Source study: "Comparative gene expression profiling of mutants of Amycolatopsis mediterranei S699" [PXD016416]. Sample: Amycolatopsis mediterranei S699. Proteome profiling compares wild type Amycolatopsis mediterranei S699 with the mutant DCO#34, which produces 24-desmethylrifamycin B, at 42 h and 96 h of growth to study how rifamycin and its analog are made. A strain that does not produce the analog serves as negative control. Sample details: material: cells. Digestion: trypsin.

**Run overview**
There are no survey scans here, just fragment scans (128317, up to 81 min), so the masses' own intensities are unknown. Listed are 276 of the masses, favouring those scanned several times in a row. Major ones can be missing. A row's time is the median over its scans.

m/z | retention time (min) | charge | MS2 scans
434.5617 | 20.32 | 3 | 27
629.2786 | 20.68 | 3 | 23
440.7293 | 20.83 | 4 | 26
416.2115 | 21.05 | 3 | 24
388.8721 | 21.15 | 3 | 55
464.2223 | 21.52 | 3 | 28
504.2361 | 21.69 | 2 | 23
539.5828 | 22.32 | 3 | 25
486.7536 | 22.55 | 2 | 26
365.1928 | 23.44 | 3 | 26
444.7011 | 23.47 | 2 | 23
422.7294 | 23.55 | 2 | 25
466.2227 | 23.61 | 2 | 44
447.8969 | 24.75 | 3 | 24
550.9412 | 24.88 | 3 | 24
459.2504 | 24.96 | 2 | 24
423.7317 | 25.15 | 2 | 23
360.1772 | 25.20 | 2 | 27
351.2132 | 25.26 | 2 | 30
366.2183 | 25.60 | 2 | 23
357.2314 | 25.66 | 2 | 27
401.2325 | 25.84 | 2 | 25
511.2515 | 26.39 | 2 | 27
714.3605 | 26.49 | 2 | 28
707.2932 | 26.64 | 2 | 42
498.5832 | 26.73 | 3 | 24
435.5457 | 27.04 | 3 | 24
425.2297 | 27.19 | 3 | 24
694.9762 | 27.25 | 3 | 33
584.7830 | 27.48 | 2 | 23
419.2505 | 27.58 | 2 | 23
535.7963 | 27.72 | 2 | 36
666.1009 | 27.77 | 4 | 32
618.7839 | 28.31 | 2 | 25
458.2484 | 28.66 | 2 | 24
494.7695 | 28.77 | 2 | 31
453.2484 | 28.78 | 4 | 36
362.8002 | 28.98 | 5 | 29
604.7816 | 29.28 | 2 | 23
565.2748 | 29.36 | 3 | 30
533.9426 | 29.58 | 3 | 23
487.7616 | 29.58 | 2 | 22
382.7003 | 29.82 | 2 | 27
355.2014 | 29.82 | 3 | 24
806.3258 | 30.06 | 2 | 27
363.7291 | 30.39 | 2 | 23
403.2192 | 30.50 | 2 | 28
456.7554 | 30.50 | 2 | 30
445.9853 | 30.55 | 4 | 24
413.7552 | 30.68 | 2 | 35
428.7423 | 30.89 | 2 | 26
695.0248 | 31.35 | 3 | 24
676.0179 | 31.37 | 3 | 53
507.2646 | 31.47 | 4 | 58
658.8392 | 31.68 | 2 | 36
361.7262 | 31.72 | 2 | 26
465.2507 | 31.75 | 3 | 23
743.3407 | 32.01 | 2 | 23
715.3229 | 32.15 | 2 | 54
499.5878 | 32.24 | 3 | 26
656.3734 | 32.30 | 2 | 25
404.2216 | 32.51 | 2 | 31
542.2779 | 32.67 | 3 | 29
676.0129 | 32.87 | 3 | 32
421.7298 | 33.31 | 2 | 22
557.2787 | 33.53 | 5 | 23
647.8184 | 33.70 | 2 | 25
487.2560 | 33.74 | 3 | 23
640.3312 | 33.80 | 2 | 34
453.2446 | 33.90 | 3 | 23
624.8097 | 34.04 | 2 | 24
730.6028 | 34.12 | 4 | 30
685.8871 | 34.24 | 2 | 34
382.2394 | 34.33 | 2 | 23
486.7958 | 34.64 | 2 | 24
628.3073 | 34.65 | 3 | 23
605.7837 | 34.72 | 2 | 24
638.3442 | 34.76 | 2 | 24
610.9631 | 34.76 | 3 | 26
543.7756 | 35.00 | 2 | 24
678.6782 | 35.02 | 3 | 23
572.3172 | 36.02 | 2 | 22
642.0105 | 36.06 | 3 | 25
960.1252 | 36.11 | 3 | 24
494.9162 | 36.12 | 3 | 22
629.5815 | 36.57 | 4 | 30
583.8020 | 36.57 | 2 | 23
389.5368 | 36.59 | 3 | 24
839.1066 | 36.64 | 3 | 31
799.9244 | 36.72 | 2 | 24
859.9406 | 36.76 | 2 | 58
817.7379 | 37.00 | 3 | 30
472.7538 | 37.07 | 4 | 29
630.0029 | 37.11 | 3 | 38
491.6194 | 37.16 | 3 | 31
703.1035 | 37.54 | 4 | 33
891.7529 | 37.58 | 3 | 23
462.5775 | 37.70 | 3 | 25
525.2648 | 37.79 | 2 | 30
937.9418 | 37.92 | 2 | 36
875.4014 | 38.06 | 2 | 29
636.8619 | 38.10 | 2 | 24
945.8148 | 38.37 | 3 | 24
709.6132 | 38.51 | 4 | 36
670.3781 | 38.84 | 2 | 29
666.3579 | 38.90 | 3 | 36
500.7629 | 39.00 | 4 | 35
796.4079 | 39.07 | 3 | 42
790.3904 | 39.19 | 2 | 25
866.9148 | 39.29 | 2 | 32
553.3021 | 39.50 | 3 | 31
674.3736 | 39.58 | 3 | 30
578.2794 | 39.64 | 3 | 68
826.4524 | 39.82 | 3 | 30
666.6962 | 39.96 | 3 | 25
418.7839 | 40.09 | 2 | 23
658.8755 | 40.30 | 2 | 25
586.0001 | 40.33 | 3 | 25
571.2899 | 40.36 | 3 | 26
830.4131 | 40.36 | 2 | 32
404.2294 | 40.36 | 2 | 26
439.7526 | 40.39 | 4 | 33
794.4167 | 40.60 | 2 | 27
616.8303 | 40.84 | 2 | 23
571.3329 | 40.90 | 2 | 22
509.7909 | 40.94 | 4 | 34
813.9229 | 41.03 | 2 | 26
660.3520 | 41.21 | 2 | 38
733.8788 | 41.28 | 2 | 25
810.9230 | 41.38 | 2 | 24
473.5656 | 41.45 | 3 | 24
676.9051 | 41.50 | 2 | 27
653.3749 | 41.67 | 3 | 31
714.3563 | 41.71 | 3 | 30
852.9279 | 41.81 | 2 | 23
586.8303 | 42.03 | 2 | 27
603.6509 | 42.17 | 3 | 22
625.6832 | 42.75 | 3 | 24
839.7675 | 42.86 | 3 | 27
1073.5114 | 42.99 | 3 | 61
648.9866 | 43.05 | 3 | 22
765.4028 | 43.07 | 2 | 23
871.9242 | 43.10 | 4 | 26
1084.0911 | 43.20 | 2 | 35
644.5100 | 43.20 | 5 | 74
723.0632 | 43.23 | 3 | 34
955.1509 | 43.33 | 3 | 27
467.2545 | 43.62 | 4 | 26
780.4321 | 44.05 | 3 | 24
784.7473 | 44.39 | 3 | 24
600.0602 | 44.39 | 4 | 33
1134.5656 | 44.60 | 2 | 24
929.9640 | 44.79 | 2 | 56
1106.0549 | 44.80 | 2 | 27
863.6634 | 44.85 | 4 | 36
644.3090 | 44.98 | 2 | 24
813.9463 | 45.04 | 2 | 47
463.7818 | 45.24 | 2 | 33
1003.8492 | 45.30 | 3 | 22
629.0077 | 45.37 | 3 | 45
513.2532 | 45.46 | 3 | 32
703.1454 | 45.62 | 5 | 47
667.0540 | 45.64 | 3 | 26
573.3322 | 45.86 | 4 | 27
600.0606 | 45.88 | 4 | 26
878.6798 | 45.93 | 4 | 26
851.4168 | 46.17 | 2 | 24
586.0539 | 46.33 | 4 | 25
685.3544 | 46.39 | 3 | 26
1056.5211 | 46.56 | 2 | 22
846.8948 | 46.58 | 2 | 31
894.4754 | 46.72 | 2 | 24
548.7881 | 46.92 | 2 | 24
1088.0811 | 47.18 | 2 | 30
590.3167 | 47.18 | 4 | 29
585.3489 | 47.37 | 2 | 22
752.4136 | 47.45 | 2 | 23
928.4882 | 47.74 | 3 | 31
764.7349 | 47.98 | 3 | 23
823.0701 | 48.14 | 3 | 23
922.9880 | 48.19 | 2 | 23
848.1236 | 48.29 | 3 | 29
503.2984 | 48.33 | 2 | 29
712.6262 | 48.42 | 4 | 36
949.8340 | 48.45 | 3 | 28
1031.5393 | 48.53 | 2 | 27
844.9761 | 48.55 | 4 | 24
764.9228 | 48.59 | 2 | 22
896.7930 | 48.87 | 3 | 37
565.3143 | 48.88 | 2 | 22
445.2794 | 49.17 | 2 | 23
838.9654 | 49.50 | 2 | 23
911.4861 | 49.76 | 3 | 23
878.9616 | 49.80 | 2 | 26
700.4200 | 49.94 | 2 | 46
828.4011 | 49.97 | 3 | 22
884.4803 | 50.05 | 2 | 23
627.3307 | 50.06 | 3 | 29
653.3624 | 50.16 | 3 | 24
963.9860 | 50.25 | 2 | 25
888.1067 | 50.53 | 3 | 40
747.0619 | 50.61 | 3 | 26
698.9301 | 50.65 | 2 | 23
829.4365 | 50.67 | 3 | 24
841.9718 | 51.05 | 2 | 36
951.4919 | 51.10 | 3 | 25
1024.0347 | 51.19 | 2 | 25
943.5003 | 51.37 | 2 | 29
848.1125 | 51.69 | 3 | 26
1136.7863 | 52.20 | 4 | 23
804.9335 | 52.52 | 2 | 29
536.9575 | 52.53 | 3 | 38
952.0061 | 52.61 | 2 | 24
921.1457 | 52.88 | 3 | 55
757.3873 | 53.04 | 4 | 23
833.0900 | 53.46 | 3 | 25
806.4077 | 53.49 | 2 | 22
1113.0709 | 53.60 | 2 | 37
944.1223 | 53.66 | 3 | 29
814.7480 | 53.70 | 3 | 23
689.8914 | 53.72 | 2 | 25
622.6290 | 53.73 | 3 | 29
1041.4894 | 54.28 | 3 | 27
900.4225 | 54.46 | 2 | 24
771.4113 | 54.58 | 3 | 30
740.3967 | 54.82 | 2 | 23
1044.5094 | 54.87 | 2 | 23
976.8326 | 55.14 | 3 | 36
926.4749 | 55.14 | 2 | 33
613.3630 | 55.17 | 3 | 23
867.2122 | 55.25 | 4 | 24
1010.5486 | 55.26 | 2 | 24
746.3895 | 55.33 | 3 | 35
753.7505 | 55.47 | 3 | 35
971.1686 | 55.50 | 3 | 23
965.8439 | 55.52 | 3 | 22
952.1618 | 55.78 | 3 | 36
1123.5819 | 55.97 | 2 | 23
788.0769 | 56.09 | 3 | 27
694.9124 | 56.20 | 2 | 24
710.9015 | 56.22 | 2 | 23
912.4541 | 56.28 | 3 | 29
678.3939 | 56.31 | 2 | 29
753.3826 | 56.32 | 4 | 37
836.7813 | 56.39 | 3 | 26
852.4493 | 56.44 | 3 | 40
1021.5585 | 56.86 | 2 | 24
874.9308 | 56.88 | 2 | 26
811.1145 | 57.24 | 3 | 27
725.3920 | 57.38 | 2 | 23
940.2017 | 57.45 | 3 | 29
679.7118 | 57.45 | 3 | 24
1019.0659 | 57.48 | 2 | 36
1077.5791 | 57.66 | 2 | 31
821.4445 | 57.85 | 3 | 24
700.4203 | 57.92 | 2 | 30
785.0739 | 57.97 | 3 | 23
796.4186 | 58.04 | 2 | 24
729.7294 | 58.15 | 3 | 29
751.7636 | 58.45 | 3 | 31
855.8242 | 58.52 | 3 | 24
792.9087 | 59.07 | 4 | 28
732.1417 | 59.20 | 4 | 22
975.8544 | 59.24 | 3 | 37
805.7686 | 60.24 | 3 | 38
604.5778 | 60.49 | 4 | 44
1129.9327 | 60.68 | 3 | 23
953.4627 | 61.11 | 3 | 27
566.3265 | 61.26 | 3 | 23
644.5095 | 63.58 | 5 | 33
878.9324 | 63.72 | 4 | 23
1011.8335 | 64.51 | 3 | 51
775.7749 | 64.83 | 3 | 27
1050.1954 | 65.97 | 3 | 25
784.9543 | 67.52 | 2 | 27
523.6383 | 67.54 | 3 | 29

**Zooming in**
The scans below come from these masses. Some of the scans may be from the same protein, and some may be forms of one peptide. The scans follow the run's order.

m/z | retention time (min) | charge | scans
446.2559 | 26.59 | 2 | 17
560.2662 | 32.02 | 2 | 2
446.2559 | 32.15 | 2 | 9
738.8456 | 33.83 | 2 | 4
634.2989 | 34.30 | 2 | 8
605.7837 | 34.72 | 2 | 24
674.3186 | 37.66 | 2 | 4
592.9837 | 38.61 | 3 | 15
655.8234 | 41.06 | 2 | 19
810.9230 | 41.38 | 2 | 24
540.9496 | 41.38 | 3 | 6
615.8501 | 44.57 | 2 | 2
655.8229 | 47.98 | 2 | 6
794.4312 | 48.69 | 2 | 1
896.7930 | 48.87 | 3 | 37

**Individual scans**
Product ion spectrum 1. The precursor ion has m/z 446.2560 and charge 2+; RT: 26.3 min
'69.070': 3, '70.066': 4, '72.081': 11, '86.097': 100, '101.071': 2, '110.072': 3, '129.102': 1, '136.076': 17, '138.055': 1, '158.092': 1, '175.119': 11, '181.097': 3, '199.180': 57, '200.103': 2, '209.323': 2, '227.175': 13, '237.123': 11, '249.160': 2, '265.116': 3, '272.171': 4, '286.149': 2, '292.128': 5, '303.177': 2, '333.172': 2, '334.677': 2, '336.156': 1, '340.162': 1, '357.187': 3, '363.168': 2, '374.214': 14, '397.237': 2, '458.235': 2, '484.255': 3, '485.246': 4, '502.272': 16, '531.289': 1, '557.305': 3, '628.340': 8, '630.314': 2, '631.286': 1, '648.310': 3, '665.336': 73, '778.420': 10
Ion assignments:
86.097 immonium L/I
101.071 immonium Q
136.076 immonium Y
158.092 y_1-NH3
175.119 y_1
199.180 a_2
200.103 internal QA
227.175 b_2
286.149 y_2-NH3
292.128 internal YQ
303.177 y_2
333.172 y_5 2+
357.187 y_3-NH3
363.168 internal YQA
374.214 y_3
485.246 y_4-NH3
502.272 y_4
648.310 y_5-NH3
665.336 y_5
778.420 y_6
Likeliest peptide: IIYQAQR
ID confidence: 99%
Could also be: none
Source protein: Trigger factor (tig, A0A9R0UC52)

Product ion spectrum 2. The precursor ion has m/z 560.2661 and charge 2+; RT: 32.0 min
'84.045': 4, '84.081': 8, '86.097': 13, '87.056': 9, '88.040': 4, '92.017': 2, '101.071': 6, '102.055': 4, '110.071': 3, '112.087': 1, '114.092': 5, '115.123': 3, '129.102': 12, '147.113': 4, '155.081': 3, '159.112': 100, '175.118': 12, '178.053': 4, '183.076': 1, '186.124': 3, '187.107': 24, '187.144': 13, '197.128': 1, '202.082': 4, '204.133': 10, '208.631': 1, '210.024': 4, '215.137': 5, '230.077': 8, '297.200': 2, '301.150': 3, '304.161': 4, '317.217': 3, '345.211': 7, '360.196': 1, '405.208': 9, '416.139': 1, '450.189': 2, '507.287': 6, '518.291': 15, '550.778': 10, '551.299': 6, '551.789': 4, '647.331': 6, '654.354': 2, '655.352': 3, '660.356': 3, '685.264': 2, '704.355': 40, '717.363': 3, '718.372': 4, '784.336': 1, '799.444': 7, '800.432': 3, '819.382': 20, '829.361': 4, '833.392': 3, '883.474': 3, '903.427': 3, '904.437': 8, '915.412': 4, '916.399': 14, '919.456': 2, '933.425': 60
Ion assignments:
84.045 immonium E-H2O
86.097 immonium L/I
87.056 immonium N
88.040 immonium D
102.055 immonium E
112.087 immonium R-NH3
159.112 a_2
175.118 y_1
187.107 b_2
187.144 internal LT-CO
197.128 internal LT-H2O
202.082 internal ND-CO
215.137 internal LT
230.077 internal ND
301.150 b_3
304.161 y_2
405.208 y_3
416.139 internal NDGE
518.291 y_4
647.331 y_5
704.355 y_6
819.382 y_7
915.412 y_8-H2O
916.399 y_8-NH3
933.425 y_8
Likeliest peptide: SVNDGELTER
ID confidence: 99%
Could also be: none
Source protein: Trigger factor (tig, A0A9R0UC52)

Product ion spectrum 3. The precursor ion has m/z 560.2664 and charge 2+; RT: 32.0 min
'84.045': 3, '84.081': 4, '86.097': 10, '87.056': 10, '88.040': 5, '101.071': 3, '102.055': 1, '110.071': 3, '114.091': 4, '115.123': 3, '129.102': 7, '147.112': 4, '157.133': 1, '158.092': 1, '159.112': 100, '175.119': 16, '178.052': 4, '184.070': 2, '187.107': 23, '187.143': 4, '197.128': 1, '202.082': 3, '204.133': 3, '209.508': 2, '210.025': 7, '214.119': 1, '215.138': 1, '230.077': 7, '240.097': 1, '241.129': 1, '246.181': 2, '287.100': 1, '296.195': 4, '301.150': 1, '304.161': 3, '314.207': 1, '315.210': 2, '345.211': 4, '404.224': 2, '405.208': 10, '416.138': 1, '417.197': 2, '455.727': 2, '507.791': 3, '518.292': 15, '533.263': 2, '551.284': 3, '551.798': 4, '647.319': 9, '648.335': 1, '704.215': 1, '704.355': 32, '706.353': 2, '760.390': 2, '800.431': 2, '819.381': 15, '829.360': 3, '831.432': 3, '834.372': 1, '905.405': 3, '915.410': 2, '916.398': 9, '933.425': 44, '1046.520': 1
Same precursor as scan 2 and at about the same time. Shared peaks include scan 2's b_3, y_1, y_2, y_3, y_4, y_6, y_7 and y_8.
Ion assignments:
84.045 immonium E-H2O
86.097 immonium L/I
87.056 immonium N
88.040 immonium D
102.055 immonium E
158.092 y_1-NH3
159.112 a_2
175.119 y_1
187.107 b_2
187.143 internal LT-CO
197.128 internal LT-H2O
202.082 internal ND-CO
214.119 internal VN
215.138 internal LT
230.077 internal ND
287.100 internal NDG
301.150 b_3
304.161 y_2
405.208 y_3
416.138 internal NDGE
518.292 y_4
704.355 y_6
819.381 y_7
915.410 y_8-H2O
916.398 y_8-NH3
933.425 y_8
Likeliest peptide: SVNDGELTER
ID confidence: 99%
Could also be: none
Source protein: Trigger factor (tig, A0A9R0UC52)

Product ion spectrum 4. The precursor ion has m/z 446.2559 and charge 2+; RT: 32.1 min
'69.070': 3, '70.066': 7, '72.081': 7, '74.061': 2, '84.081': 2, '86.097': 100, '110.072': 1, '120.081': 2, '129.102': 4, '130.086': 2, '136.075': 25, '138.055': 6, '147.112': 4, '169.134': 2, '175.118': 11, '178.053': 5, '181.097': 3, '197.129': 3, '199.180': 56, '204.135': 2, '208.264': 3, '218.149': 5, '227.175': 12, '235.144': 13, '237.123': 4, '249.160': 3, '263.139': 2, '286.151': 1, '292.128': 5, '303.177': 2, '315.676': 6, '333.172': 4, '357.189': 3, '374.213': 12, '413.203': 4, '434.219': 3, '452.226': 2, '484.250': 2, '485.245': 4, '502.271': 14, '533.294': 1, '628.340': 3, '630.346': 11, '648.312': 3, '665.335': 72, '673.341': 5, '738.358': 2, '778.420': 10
The same precursor as scan 1, but 6 min later. Recurring here: scan 1's b_2, y_1, y_2, y_3, y_4, y_5, y_5 2+ and y_6.
Ion assignments:
86.097 immonium L/I
136.075 immonium Y
175.118 y_1
199.180 a_2
227.175 b_2
286.151 y_2-NH3
292.128 internal YQ
303.177 y_2
333.172 y_5 2+
357.189 y_3-NH3
374.213 y_3
485.245 y_4-NH3
502.271 y_4
648.312 y_5-NH3
665.335 y_5
778.420 y_6
Likeliest peptide: IIYQAQR
ID confidence: 99%
Could also be: none
Source protein: Trigger factor (tig, A0A9R0UC52)

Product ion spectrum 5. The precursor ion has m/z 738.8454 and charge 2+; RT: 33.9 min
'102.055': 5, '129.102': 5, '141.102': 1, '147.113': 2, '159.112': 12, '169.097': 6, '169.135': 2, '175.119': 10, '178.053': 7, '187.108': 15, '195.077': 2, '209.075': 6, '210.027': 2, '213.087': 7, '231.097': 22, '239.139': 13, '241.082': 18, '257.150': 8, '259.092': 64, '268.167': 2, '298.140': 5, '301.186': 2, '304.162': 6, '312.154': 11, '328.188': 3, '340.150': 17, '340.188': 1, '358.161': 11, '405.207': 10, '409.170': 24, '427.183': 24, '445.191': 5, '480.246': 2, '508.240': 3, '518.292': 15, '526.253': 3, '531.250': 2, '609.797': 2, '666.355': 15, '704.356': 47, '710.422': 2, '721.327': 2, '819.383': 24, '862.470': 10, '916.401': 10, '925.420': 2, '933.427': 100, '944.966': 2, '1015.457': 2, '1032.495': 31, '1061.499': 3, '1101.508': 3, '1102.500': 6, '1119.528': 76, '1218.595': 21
Compared with scan 3, this peptide measures about 357.16 Da heavier. Shared peaks include that scan's y_1, y_2, y_3, y_4, y_6, y_7 and y_8.
Ion assignments:
102.055 a_1
159.112 internal VS-CO
169.097 internal VS-H2O
175.119 y_1
187.108 internal VS
231.097 a_2
241.082 b_2-H2O
259.092 b_2
304.162 y_2
340.150 b_3-H2O
358.161 b_3
405.207 y_3
427.183 b_4-H2O
445.191 b_4
508.240 y_9-NH3 2+
518.292 y_4
526.253 b_5-H2O
609.797 y_11 2+
704.356 y_6
819.383 y_7
916.401 y_8-NH3
933.427 y_8
1032.495 y_9
1101.508 y_10-H2O
1102.500 y_10-NH3
1119.528 y_10
1218.595 y_11
Likeliest peptide: EEVSVNDGELTER
ID confidence: 99%
Could also be: none
Source protein: Trigger factor (tig, A0A9R0UC52)

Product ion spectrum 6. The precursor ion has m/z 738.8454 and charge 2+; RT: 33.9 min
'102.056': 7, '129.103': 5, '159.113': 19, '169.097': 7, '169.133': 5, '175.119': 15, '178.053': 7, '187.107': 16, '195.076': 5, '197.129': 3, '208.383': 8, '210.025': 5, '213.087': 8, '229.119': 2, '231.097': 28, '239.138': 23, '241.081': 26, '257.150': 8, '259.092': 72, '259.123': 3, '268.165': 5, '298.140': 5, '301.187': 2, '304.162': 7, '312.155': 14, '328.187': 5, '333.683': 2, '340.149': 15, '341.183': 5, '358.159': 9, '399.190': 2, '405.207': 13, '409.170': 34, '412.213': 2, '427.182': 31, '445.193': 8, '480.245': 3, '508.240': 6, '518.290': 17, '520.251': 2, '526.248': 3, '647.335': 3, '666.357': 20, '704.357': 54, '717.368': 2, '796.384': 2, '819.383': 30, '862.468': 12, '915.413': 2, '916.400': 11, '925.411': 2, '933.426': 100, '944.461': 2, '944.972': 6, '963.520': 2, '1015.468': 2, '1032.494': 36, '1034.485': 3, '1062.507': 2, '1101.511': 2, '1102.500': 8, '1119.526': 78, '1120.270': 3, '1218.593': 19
Same precursor as scan 5 and at about the same time. Recurring here: that scan's y_3, y_4, y_6, y_7, y_8, y_9, y_10 and y_11.
Ion assignments:
102.056 a_1
159.113 internal VS-CO
169.097 internal VS-H2O
175.119 y_1
187.107 internal VS
229.119 internal EV
231.097 a_2
241.081 b_2-H2O
259.092 b_2
304.162 y_2
340.149 b_3-H2O
358.159 b_3
405.207 y_3
427.182 b_4-H2O
445.193 b_4
508.240 y_9-NH3 2+
518.290 y_4
526.248 b_5-H2O
647.335 y_5
704.357 y_6
819.383 y_7
915.413 y_8-H2O
916.400 y_8-NH3
933.426 y_8
1015.468 y_9-NH3
1032.494 y_9
1101.511 y_10-H2O
1102.500 y_10-NH3
1119.526 y_10
1218.593 y_11
Likeliest peptide: EEVSVNDGELTER
ID confidence: 99%
Could also be: none
Source protein: Trigger factor (tig, A0A9R0UC52)

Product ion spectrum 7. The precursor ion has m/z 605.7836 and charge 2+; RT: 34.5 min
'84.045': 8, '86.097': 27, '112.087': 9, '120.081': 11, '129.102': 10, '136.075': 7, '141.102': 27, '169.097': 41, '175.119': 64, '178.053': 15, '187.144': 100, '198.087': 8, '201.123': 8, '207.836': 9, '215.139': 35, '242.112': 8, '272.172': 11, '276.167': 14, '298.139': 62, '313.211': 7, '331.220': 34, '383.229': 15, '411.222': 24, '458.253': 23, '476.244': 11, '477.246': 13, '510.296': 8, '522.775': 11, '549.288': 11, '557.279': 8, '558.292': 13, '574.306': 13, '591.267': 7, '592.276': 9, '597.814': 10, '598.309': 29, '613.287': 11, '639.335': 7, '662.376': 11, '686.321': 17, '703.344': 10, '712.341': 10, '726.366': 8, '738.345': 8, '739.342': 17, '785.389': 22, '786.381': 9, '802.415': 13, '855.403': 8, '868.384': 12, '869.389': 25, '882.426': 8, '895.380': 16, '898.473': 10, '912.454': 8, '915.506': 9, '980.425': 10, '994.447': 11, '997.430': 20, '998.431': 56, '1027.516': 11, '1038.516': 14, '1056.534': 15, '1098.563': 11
Ion assignments:
84.045 immonium E-H2O
86.097 immonium L/I
112.087 immonium R-NH3
120.081 immonium F
175.119 y_1
187.144 a_2
215.139 b_2
276.167 y_2
476.244 y_4
591.267 y_5
738.345 y_6
Likeliest peptide: TLEEFDAETR
ID confidence: 99%
Could also be: none
Source protein: Trigger factor (tig, A0A9R0UC52)

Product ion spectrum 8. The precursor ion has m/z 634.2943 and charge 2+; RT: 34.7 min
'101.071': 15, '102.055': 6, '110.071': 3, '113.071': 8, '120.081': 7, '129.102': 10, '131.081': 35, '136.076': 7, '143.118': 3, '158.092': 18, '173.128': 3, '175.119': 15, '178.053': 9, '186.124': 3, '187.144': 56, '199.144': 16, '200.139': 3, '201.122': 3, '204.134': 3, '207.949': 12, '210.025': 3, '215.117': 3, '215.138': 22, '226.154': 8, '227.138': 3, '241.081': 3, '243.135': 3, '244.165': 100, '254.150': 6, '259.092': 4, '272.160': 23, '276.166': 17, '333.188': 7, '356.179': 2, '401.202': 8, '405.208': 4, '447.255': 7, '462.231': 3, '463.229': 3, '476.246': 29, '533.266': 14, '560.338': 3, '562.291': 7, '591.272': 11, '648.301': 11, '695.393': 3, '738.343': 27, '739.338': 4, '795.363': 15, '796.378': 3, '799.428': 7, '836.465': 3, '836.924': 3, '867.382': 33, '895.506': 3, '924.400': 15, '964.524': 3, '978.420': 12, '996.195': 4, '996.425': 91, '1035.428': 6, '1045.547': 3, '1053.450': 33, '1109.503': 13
Against scan 7, this peptide measures about 57.02 Da heavier. Recurring here: scan 7's y_1, y_2, y_4, y_5 and y_6. Moved by the same mass: scan 7's b_2 to 272.160.
Ion assignments:
102.055 immonium E
120.081 immonium F
131.081 a_1
158.092 y_1-NH3
175.119 y_1
215.138 internal LE-CO
241.081 internal EE-H2O
243.135 internal LE
244.165 a_2
254.150 b_2-H2O
259.092 internal EE
272.160 b_2
276.166 y_2
401.202 b_3
405.208 y_3
476.246 y_4
591.272 y_5
738.343 y_6
867.382 y_7
978.420 y_8-H2O
996.425 y_8
1109.503 y_9
Likeliest peptide: [Carbamidomethyl]-TLEEFDAETR
ID confidence: 75%
Could also be: none
Source protein: Trigger factor (tig, A0A9R0UC52), if the peptide is right

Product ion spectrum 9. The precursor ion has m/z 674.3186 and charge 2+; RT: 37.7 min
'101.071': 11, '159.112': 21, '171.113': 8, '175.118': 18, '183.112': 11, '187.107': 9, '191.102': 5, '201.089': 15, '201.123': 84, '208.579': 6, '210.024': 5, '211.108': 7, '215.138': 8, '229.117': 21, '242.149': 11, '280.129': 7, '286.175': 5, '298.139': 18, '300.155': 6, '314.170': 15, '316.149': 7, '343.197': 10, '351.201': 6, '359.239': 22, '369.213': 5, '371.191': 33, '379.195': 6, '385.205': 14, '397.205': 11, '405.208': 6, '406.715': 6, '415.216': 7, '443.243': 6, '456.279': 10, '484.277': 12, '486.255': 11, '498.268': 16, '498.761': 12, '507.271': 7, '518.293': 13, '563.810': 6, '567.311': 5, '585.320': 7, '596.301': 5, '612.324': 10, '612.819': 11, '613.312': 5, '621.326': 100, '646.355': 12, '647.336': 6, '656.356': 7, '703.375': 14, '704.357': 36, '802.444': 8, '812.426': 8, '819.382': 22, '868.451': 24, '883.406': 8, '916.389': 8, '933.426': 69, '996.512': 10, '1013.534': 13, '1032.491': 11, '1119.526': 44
Compared with scan 5, this peptide measures about 129.05 Da lighter. Shared peaks include scan 5's y_1, y_3, y_4, y_6, y_7, y_8, y_9 and y_10.
Ion assignments:
159.112 internal VS-CO
175.118 y_1
187.107 internal VS
201.123 a_2
211.108 b_2-H2O
215.138 internal LT
229.117 b_2
286.175 internal VSV
298.139 b_3-H2O
300.155 internal GEL
316.149 b_3
397.205 b_4-H2O
405.208 y_3
415.216 b_4
518.293 y_4
647.336 y_5
704.357 y_6
819.382 y_7
933.426 y_8
1032.491 y_9
1119.526 y_10
Likeliest peptide: EVSVNDGELTER
ID confidence: 90%
Could also be: none
Source protein: Trigger factor (tig, A0A9R0UC52)

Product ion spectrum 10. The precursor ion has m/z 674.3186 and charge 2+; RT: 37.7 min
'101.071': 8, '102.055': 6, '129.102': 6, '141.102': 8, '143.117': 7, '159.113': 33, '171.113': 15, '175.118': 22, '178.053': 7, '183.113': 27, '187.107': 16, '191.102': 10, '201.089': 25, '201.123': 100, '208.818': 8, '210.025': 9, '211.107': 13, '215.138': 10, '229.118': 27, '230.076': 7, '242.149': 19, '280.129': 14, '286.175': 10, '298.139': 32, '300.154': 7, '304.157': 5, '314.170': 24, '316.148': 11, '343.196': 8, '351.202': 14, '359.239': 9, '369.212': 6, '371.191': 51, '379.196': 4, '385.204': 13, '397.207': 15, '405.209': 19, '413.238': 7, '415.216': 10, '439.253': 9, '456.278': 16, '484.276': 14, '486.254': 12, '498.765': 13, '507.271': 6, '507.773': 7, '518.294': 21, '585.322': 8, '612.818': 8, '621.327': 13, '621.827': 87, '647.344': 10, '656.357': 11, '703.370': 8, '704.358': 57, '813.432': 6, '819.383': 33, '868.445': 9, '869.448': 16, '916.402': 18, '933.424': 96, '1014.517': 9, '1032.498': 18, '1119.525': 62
Same precursor as scan 9 and at about the same time. The peaks in common include scan 9's y_3, y_4, y_5, y_6, y_7, y_8, y_9 and y_10.
Ion assignments:
102.055 a_1
159.113 internal VS-CO
175.118 y_1
187.107 internal VS
201.123 a_2
211.107 b_2-H2O
215.138 internal LT
229.118 b_2
230.076 internal ND
286.175 internal VSV
298.139 b_3-H2O
300.154 internal GEL
304.157 y_2
316.148 b_3
397.207 b_4-H2O
405.209 y_3
415.216 b_4
518.294 y_4
647.344 y_5
704.358 y_6
819.383 y_7
916.402 y_8-NH3
933.424 y_8
1032.498 y_9
1119.525 y_10
Likeliest peptide: EVSVNDGELTER
ID confidence: 90%
Could also be: none
Source protein: Trigger factor (tig, A0A9R0UC52)

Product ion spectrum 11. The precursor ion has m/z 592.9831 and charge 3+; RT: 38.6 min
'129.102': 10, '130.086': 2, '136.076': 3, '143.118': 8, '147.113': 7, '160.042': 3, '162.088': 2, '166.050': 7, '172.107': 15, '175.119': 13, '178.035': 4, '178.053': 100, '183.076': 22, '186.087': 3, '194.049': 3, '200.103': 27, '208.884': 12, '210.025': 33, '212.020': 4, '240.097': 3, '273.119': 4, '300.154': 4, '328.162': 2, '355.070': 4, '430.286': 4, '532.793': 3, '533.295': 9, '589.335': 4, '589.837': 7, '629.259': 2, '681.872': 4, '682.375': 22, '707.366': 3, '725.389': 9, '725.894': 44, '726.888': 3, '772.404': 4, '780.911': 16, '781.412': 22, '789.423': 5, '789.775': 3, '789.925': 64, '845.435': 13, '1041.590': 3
Ion assignments:
136.076 immonium Y
172.107 a_2
175.119 y_1
183.076 b_2-NH3
200.103 b_2
273.119 internal QSG
328.162 b_3
430.286 y_3
532.793 y_9 2+
589.335 y_10 2+
681.872 y_12 2+
725.389 y_13 2+
780.911 y_14-NH3 2+
781.412 y_14-NH3 2+ isotope
789.423 y_14 2+
Likeliest peptide: AQQSGQLTAIYADVRR
ID confidence: 90%
Could also be: none
Source protein: Trigger factor (tig, A0A9R0UC52)

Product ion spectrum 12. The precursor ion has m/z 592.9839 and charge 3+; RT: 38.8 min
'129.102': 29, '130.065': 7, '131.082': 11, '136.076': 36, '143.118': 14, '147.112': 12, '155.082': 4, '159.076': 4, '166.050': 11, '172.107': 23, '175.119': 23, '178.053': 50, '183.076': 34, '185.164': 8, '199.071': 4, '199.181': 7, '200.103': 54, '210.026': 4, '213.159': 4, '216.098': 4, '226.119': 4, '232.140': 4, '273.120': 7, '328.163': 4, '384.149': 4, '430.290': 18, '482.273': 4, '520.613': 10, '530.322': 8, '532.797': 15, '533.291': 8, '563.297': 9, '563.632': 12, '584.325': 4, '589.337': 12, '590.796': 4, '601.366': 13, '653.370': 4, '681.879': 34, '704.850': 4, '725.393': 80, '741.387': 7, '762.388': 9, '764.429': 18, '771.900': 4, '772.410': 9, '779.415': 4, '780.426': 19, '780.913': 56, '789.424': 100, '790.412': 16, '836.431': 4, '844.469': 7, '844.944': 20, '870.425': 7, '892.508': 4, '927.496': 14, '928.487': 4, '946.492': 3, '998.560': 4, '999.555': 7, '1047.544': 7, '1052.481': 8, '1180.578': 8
The same precursor as scan 11 and at about the same time. Shared peaks include scan 11's b_3, y_1, y_3, y_9 2+, y_10 2+, y_12 2+, y_13 2+ and y_14 2+.
Ion assignments:
136.076 immonium Y
172.107 a_2
175.119 y_1
183.076 b_2-NH3
200.103 b_2
216.098 internal QS
273.120 internal QSG
328.163 b_3
430.290 y_3
482.273 y_8 2+
532.797 y_9 2+
589.337 y_10 2+
653.370 y_11 2+
681.879 y_12 2+
725.393 y_13 2+
762.388 y_6-NH3
779.415 y_6
780.426 y_14-H2O 2+
780.913 y_14-NH3 2+
789.424 y_14 2+
844.944 y_15-NH3 2+
892.508 y_7
Likeliest peptide: AQQSGQLTAIYADVRR
ID confidence: 99%
Could also be: none
Source protein: Trigger factor (tig, A0A9R0UC52)

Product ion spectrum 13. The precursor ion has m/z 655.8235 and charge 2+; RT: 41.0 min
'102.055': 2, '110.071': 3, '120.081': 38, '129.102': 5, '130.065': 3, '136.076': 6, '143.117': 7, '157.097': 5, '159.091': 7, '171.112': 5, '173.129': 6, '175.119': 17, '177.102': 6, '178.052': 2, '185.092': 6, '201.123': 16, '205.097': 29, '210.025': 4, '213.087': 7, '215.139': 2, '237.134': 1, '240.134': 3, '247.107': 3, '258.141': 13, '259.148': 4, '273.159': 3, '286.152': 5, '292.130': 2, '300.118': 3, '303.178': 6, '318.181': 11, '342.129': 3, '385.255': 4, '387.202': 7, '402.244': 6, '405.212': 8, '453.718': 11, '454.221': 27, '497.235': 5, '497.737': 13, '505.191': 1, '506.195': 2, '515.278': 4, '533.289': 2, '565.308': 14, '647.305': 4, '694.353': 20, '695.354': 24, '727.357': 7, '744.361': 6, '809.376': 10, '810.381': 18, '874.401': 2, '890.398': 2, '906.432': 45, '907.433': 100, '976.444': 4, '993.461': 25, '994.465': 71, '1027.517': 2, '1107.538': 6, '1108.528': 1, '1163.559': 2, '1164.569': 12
Ion assignments:
102.055 immonium E
120.081 immonium F
136.076 immonium Y
143.117 internal GI-CO
157.097 internal SP-CO
171.112 internal GI
173.129 internal IS-CO
175.119 y_1
177.102 a_2
185.092 internal SP
201.123 internal IS
205.097 b_2
213.087 internal PD
286.152 y_2-NH3
300.118 internal SPD
303.178 y_2
318.181 b_3
342.129 internal PDE
387.202 b_4-H2O
402.244 y_3
405.212 b_4
453.718 y_7 2+
497.235 y_8 2+
505.191 internal PDEY
565.308 y_4
647.305 prec-NH3 2+
694.353 y_5
809.376 y_6
906.432 y_7
976.444 y_8-NH3
993.461 y_8
1163.559 y_10
Likeliest peptide: FGISPDEYVQR
ID confidence: 99%
Could also be: none
Source protein: Trigger factor (tig, A0A9R0UC52)

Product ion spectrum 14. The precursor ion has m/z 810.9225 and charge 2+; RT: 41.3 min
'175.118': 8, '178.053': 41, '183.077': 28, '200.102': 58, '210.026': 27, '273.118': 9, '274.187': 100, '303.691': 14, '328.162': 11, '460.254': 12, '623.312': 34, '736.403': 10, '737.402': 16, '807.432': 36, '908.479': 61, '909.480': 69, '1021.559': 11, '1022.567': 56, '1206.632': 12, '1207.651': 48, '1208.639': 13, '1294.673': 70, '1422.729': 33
Relative to scan 11, this peptide measures about 156.10 Da lighter. The peaks in common include scan 11's b_2, b_3 and y_1. Shifted by that mass: scan 11's y_3 to 274.187 (y_2 here).
Ion assignments:
175.118 y_1
183.077 b_2-NH3
200.102 b_2
273.118 internal QSG
274.187 y_2
328.162 b_3
460.254 y_4
623.312 y_5
736.403 y_6
807.432 y_7
908.479 y_8
909.480 y_8 isotope
1021.559 y_9
1206.632 y_11
Likeliest peptide: AQQSGQLTAIYADVR
ID confidence: 99%
Could also be: none
Source protein: Trigger factor (tig, A0A9R0UC52)

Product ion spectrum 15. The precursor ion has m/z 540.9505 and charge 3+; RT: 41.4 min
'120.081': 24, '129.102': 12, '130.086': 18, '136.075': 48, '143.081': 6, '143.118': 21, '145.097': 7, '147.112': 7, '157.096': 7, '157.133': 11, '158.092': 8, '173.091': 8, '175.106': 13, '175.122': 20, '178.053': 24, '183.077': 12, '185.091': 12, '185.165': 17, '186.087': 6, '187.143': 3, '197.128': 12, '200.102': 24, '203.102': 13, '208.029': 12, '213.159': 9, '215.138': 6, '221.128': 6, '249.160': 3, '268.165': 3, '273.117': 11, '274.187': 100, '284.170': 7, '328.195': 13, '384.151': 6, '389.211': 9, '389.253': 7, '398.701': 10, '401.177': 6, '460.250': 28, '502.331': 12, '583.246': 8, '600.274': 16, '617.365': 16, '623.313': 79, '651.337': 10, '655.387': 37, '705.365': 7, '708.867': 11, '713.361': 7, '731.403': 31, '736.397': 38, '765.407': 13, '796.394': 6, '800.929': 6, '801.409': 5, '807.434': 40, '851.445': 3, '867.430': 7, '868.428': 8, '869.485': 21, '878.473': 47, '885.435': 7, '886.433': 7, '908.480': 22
Same neutral mass as scan 14, at another charge and at about the same time. Shared peaks include that scan's b_2, y_2, y_4, y_5, y_6, y_7 and y_8.
Ion assignments:
136.075 immonium Y
145.097 internal TA-CO
158.092 y_1-NH3
173.091 internal TA
183.077 b_2-NH3
186.087 internal GQ
187.143 internal LT-CO
197.128 internal LT-H2O
200.102 b_2
215.138 internal LT
273.117 internal QSG
274.187 y_2
389.211 y_3
401.177 internal QQSG
460.250 y_4
583.246 b_6-NH3
600.274 b_6
623.313 y_5
713.361 b_7
736.397 y_6
796.394 b_8-H2O
807.434 y_7
867.430 b_9-H2O
885.435 b_9
886.433 b_9 isotope
908.480 y_8
Likeliest peptide: AQQSGQLTAIYADVR
ID confidence: 99%
Could also be: none
Source protein: Trigger factor (tig, A0A9R0UC52)
Likely co-fragmented peptide: TTFNDILTR [z=2] - b_2 203.102, y_3 389.253, y_4 502.331, y_5 617.365, y_6 731.403, y_7 878.473

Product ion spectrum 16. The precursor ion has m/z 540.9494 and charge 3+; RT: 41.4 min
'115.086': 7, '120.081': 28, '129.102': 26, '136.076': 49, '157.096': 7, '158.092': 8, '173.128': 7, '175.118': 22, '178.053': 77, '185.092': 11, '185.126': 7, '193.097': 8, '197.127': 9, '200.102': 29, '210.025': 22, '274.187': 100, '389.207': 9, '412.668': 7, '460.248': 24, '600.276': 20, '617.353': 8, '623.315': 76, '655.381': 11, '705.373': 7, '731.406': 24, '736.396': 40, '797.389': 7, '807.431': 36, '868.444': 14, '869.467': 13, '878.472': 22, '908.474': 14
Same precursor as scan 15 and at about the same time. The peaks in common include that scan's b_6, y_2, y_3, y_4, y_5, y_6, y_7 and y_8.
Ion assignments:
136.076 immonium Y
158.092 y_1-NH3
175.118 y_1
185.126 internal AI
200.102 b_2
274.187 y_2
389.207 y_3
460.248 y_4
600.276 b_6
623.315 y_5
736.396 y_6
797.389 b_8-NH3
807.431 y_7
908.474 y_8
Likeliest peptide: AQQSGQLTAIYADVR
ID confidence: 99%
Could also be: none
Source protein: Trigger factor (tig, A0A9R0UC52)

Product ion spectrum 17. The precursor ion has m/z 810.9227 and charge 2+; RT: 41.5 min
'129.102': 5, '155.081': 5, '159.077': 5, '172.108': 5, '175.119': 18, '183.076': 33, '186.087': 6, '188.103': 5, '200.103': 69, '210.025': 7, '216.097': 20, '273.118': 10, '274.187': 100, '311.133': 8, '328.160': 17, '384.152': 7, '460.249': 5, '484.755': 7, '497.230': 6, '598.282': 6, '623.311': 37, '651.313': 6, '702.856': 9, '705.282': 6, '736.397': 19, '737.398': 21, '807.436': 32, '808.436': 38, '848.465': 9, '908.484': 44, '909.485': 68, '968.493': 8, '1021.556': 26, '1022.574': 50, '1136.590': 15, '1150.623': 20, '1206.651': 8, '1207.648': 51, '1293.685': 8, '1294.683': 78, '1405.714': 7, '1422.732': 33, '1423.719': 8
Same precursor as scan 14 and at about the same time. Recurring here: scan 14's y_2, y_4, y_5, y_6, y_7, y_8, y_9 and y_11.
Ion assignments:
172.108 a_2
175.119 y_1
183.076 b_2-NH3
186.087 internal GQ
188.103 internal QS-CO
200.103 b_2
216.097 internal QS
273.118 internal QSG
274.187 y_2
311.133 b_3-NH3
328.160 b_3
460.249 y_4
623.311 y_5
702.856 y_13-NH3 2+
736.397 y_6
807.436 y_7
908.484 y_8
1021.556 y_9
1206.651 y_11
1293.685 y_12
Likeliest peptide: AQQSGQLTAIYADVR
ID confidence: 99%
Could also be: none
Source protein: Trigger factor (tig, A0A9R0UC52)

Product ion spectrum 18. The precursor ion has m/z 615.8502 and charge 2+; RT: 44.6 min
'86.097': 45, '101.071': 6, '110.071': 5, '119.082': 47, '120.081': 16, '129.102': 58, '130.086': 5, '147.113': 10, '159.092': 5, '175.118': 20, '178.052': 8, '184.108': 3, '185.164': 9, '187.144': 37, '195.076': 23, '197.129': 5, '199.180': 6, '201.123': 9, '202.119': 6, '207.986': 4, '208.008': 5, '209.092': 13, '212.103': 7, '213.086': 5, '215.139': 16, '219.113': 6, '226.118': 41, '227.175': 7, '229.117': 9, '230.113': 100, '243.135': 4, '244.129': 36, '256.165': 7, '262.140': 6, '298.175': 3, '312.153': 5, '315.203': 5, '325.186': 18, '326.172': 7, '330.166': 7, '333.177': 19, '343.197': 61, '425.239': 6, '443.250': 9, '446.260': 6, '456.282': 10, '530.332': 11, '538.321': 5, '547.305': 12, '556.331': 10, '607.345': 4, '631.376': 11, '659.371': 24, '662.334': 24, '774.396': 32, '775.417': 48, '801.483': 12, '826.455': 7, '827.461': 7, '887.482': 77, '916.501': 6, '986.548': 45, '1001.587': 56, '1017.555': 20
Ion assignments:
86.097 immonium L/I
101.071 immonium Q
129.102 y_1-H2O
130.086 y_1-NH3
147.113 y_1
187.144 internal TI-CO
197.129 internal TI-H2O
199.180 internal LL-CO
201.123 internal LD-CO
202.119 a_2
212.103 b_2-H2O
213.086 b_2-NH3
215.139 internal TI
227.175 internal LL
229.117 internal LD
230.113 b_2
244.129 y_2-H2O
262.140 y_2
312.153 internal LDT-H2O
315.203 a_3
325.186 b_3-H2O
326.172 b_3-NH3
330.166 internal LDT
333.177 y_3
343.197 b_3
443.250 internal LLDT
446.260 y_4
456.282 b_4
547.305 y_5
662.334 y_6
775.417 y_7
1001.587 y_9
Likeliest peptide: TQLLLDTIADK
ID confidence: 99%
Could also be: none
Source protein: Trigger factor (tig, A0A9R0UC52)
Likely co-fragmented peptide: DKVLDELLER [z=2] - y_1 175.118, y_4 530.332, y_5 659.371, y_6 774.396, y_7 887.482, y_8 986.548

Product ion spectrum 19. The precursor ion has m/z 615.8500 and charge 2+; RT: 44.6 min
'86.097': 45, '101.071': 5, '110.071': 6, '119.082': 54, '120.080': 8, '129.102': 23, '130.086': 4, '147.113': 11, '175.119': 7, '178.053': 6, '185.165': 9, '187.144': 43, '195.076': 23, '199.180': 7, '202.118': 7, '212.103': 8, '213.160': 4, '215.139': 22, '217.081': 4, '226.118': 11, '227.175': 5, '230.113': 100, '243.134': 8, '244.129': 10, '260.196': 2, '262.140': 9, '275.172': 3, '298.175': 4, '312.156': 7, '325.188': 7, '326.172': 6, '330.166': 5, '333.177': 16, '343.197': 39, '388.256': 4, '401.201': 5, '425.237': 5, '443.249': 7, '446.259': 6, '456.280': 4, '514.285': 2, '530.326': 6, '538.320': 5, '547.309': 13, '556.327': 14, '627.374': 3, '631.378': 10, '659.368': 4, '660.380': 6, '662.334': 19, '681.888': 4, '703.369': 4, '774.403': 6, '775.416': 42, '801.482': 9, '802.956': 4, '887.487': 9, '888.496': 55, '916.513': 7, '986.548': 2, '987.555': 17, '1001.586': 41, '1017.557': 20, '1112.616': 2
The same precursor as scan 18 and at about the same time. Recurring here: that scan's y_1, y_2, y_3, y_4, y_5, y_6, y_7 and y_9.
Ion assignments:
86.097 immonium L/I
101.071 immonium Q
129.102 y_1-H2O
130.086 y_1-NH3
147.113 y_1
187.144 internal TI-CO
199.180 internal LL-CO
202.118 a_2
212.103 b_2-H2O
215.139 internal TI
217.081 internal DT
227.175 internal LL
230.113 b_2
244.129 y_2-H2O
262.140 y_2
312.156 internal LDT-H2O
325.188 b_3-H2O
326.172 b_3-NH3
330.166 internal LDT
333.177 y_3
343.197 b_3
401.201 internal DTIA
443.249 internal LLDT
446.259 y_4
456.280 b_4
547.309 y_5
662.334 y_6
775.416 y_7
888.496 y_8
1001.586 y_9
1112.616 y_10-NH3
Likeliest peptide: TQLLLDTIADK
ID confidence: 99%
Could also be: none
Source protein: Trigger factor (tig, A0A9R0UC52)
Likely co-fragmented peptide: DKVLDELLER [z=2] - y_1 175.119, y_4 530.326, y_5 659.368, y_6 774.403, y_7 887.487, y_8 986.548

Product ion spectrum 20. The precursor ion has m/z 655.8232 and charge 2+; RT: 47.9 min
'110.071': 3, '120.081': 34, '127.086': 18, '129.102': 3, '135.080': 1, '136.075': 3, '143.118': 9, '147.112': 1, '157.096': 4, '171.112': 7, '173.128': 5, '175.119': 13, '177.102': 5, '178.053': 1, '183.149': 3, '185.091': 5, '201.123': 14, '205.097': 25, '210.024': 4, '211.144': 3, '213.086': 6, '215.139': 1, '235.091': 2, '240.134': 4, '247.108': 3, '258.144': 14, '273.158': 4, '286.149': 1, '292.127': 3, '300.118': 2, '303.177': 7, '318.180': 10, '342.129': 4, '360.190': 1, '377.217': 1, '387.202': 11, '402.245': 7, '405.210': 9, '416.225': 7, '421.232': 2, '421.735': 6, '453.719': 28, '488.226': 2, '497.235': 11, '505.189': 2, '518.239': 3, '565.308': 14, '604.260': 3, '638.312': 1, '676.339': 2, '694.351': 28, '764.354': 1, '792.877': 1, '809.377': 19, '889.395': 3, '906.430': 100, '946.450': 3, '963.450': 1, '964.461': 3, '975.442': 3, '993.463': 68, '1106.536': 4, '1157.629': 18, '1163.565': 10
Same precursor as scan 13, but 7 min later. Recurring here: that scan's y_4, y_5, y_6, y_7, y_7 2+, y_8, y_8 2+ and y_10.
Ion assignments:
120.081 immonium F
136.075 immonium Y
143.118 internal GI-CO
157.096 internal SP-CO
171.112 internal GI
173.128 internal IS-CO
175.119 y_1
177.102 a_2
185.091 internal SP
201.123 internal IS
205.097 b_2
213.086 internal PD
240.134 internal GIS-H2O
258.144 internal GIS
286.149 y_2-NH3
300.118 internal SPD
303.177 y_2
318.180 b_3
342.129 internal PDE
377.217 a_4
387.202 b_4-H2O
402.245 y_3
405.210 b_4
453.719 y_7 2+
488.226 y_8-H2O 2+
497.235 y_8 2+
505.189 internal PDEY
565.308 y_4
604.260 internal PDEYV
676.339 y_5-H2O
694.351 y_5
809.377 y_6
889.395 y_7-NH3
906.430 y_7
975.442 y_8-H2O
993.463 y_8
1106.536 y_9
1163.565 y_10
Likeliest peptide: FGISPDEYVQR
ID confidence: 99%
Could also be: none
Source protein: Trigger factor (tig, A0A9R0UC52)

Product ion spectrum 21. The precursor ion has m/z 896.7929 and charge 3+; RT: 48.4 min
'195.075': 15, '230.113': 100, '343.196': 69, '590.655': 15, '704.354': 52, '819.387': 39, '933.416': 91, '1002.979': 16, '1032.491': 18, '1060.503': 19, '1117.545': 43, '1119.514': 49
Against scan 5, this peptide measures about 1211.68 Da heavier. Shared peaks include scan 5's y_6, y_7, y_8, y_9 and y_10.
Ion assignments:
230.113 b_2
343.196 b_3
704.354 y_6
819.387 y_7
933.416 y_8
1002.979 y_18 2+
1032.491 y_9
1060.503 y_19 2+
1119.514 y_10
Likeliest peptide: TQLLLDTIADKEEVSVNDGELTER
ID confidence: 90%
Could also be: none
Source protein: Trigger factor (tig, A0A9R0UC52)

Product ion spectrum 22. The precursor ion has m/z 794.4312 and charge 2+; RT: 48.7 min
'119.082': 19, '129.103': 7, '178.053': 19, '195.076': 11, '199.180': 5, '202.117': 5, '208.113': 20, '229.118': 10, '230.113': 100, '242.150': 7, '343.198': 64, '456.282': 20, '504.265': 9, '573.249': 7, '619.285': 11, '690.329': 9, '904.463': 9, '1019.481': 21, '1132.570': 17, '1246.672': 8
Against scan 18, this peptide measures about 357.16 Da heavier. Recurring here: that scan's b_2, b_3 and b_4. Shifted by that mass: that scan's y_1 to 504.265 (y_4 here), y_3 to 690.329 (y_6 here), y_5 to 904.463 (y_8 here), y_6 to 1019.481 (y_9 here), y_7 to 1132.570 (y_10 here).
Ion assignments:
202.117 a_2
229.118 y_2-H2O
230.113 b_2
242.150 internal QL
343.198 b_3
456.282 b_4
504.265 y_4
619.285 y_5
690.329 y_6
904.463 y_8
1019.481 y_9
1132.570 y_10
Likeliest peptide: TQLLLDTIADKEEV
ID confidence: 99%
Could also be: none
Source protein: Trigger factor (tig, A0A9R0UC52)

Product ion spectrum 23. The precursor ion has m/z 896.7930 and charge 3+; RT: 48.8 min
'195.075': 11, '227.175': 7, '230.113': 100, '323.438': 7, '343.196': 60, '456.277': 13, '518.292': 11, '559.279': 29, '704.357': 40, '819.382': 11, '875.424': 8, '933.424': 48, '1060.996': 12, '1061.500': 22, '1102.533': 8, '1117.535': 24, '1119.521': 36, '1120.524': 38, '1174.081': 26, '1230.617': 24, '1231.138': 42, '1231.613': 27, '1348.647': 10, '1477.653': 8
Same precursor as scan 21 and at about the same time. Shared peaks include that scan's b_2, b_3, y_6, y_7, y_8 and y_10.
Ion assignments:
227.175 internal LL
230.113 b_2
343.196 b_3
456.277 b_4
518.292 y_4
704.357 y_6
819.382 y_7
933.424 y_8
1119.521 y_10
1120.524 y_10 isotope
Likeliest peptide: TQLLLDTIADKEEVSVNDGELTER
ID confidence: 90%
Could also be: none
Source protein: Trigger factor (tig, A0A9R0UC52)

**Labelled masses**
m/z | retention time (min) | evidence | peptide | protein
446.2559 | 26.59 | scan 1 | IIYQAQR | tig
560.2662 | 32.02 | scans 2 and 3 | SVNDGELTER | tig
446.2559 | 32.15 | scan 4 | IIYQAQR | tig
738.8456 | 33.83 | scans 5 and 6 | EEVSVNDGELTER | tig
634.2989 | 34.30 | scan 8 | [Carbamidomethyl]-TLEEFDAETR (uncertain) | tig, if the peptide is right
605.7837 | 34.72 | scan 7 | TLEEFDAETR | tig
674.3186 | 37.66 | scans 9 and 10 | EVSVNDGELTER | tig
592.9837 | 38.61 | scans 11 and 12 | AQQSGQLTAIYADVRR | tig
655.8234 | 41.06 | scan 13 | FGISPDEYVQR | tig
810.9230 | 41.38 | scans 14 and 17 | AQQSGQLTAIYADVR | tig
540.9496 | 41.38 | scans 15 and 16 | AQQSGQLTAIYADVR | tig
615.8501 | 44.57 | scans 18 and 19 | TQLLLDTIADK | tig
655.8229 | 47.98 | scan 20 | FGISPDEYVQR | tig
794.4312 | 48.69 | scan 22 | TQLLLDTIADKEEV | tig
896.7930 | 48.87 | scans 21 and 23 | TQLLLDTIADKEEVSVNDGELTER | tig

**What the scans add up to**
- Scans 1, 2, 3, 4, 5, 6, 7, 9, 10, 11, 12, 13, 14, 15, 16, 17, 18, 19, 20, 21, 22 and 23: 11 peptides of Trigger factor (tig, A0A9R0UC52). These scans cover residues 335-344 and 353-410 of its 463 residues. Scan 8 may belong here too.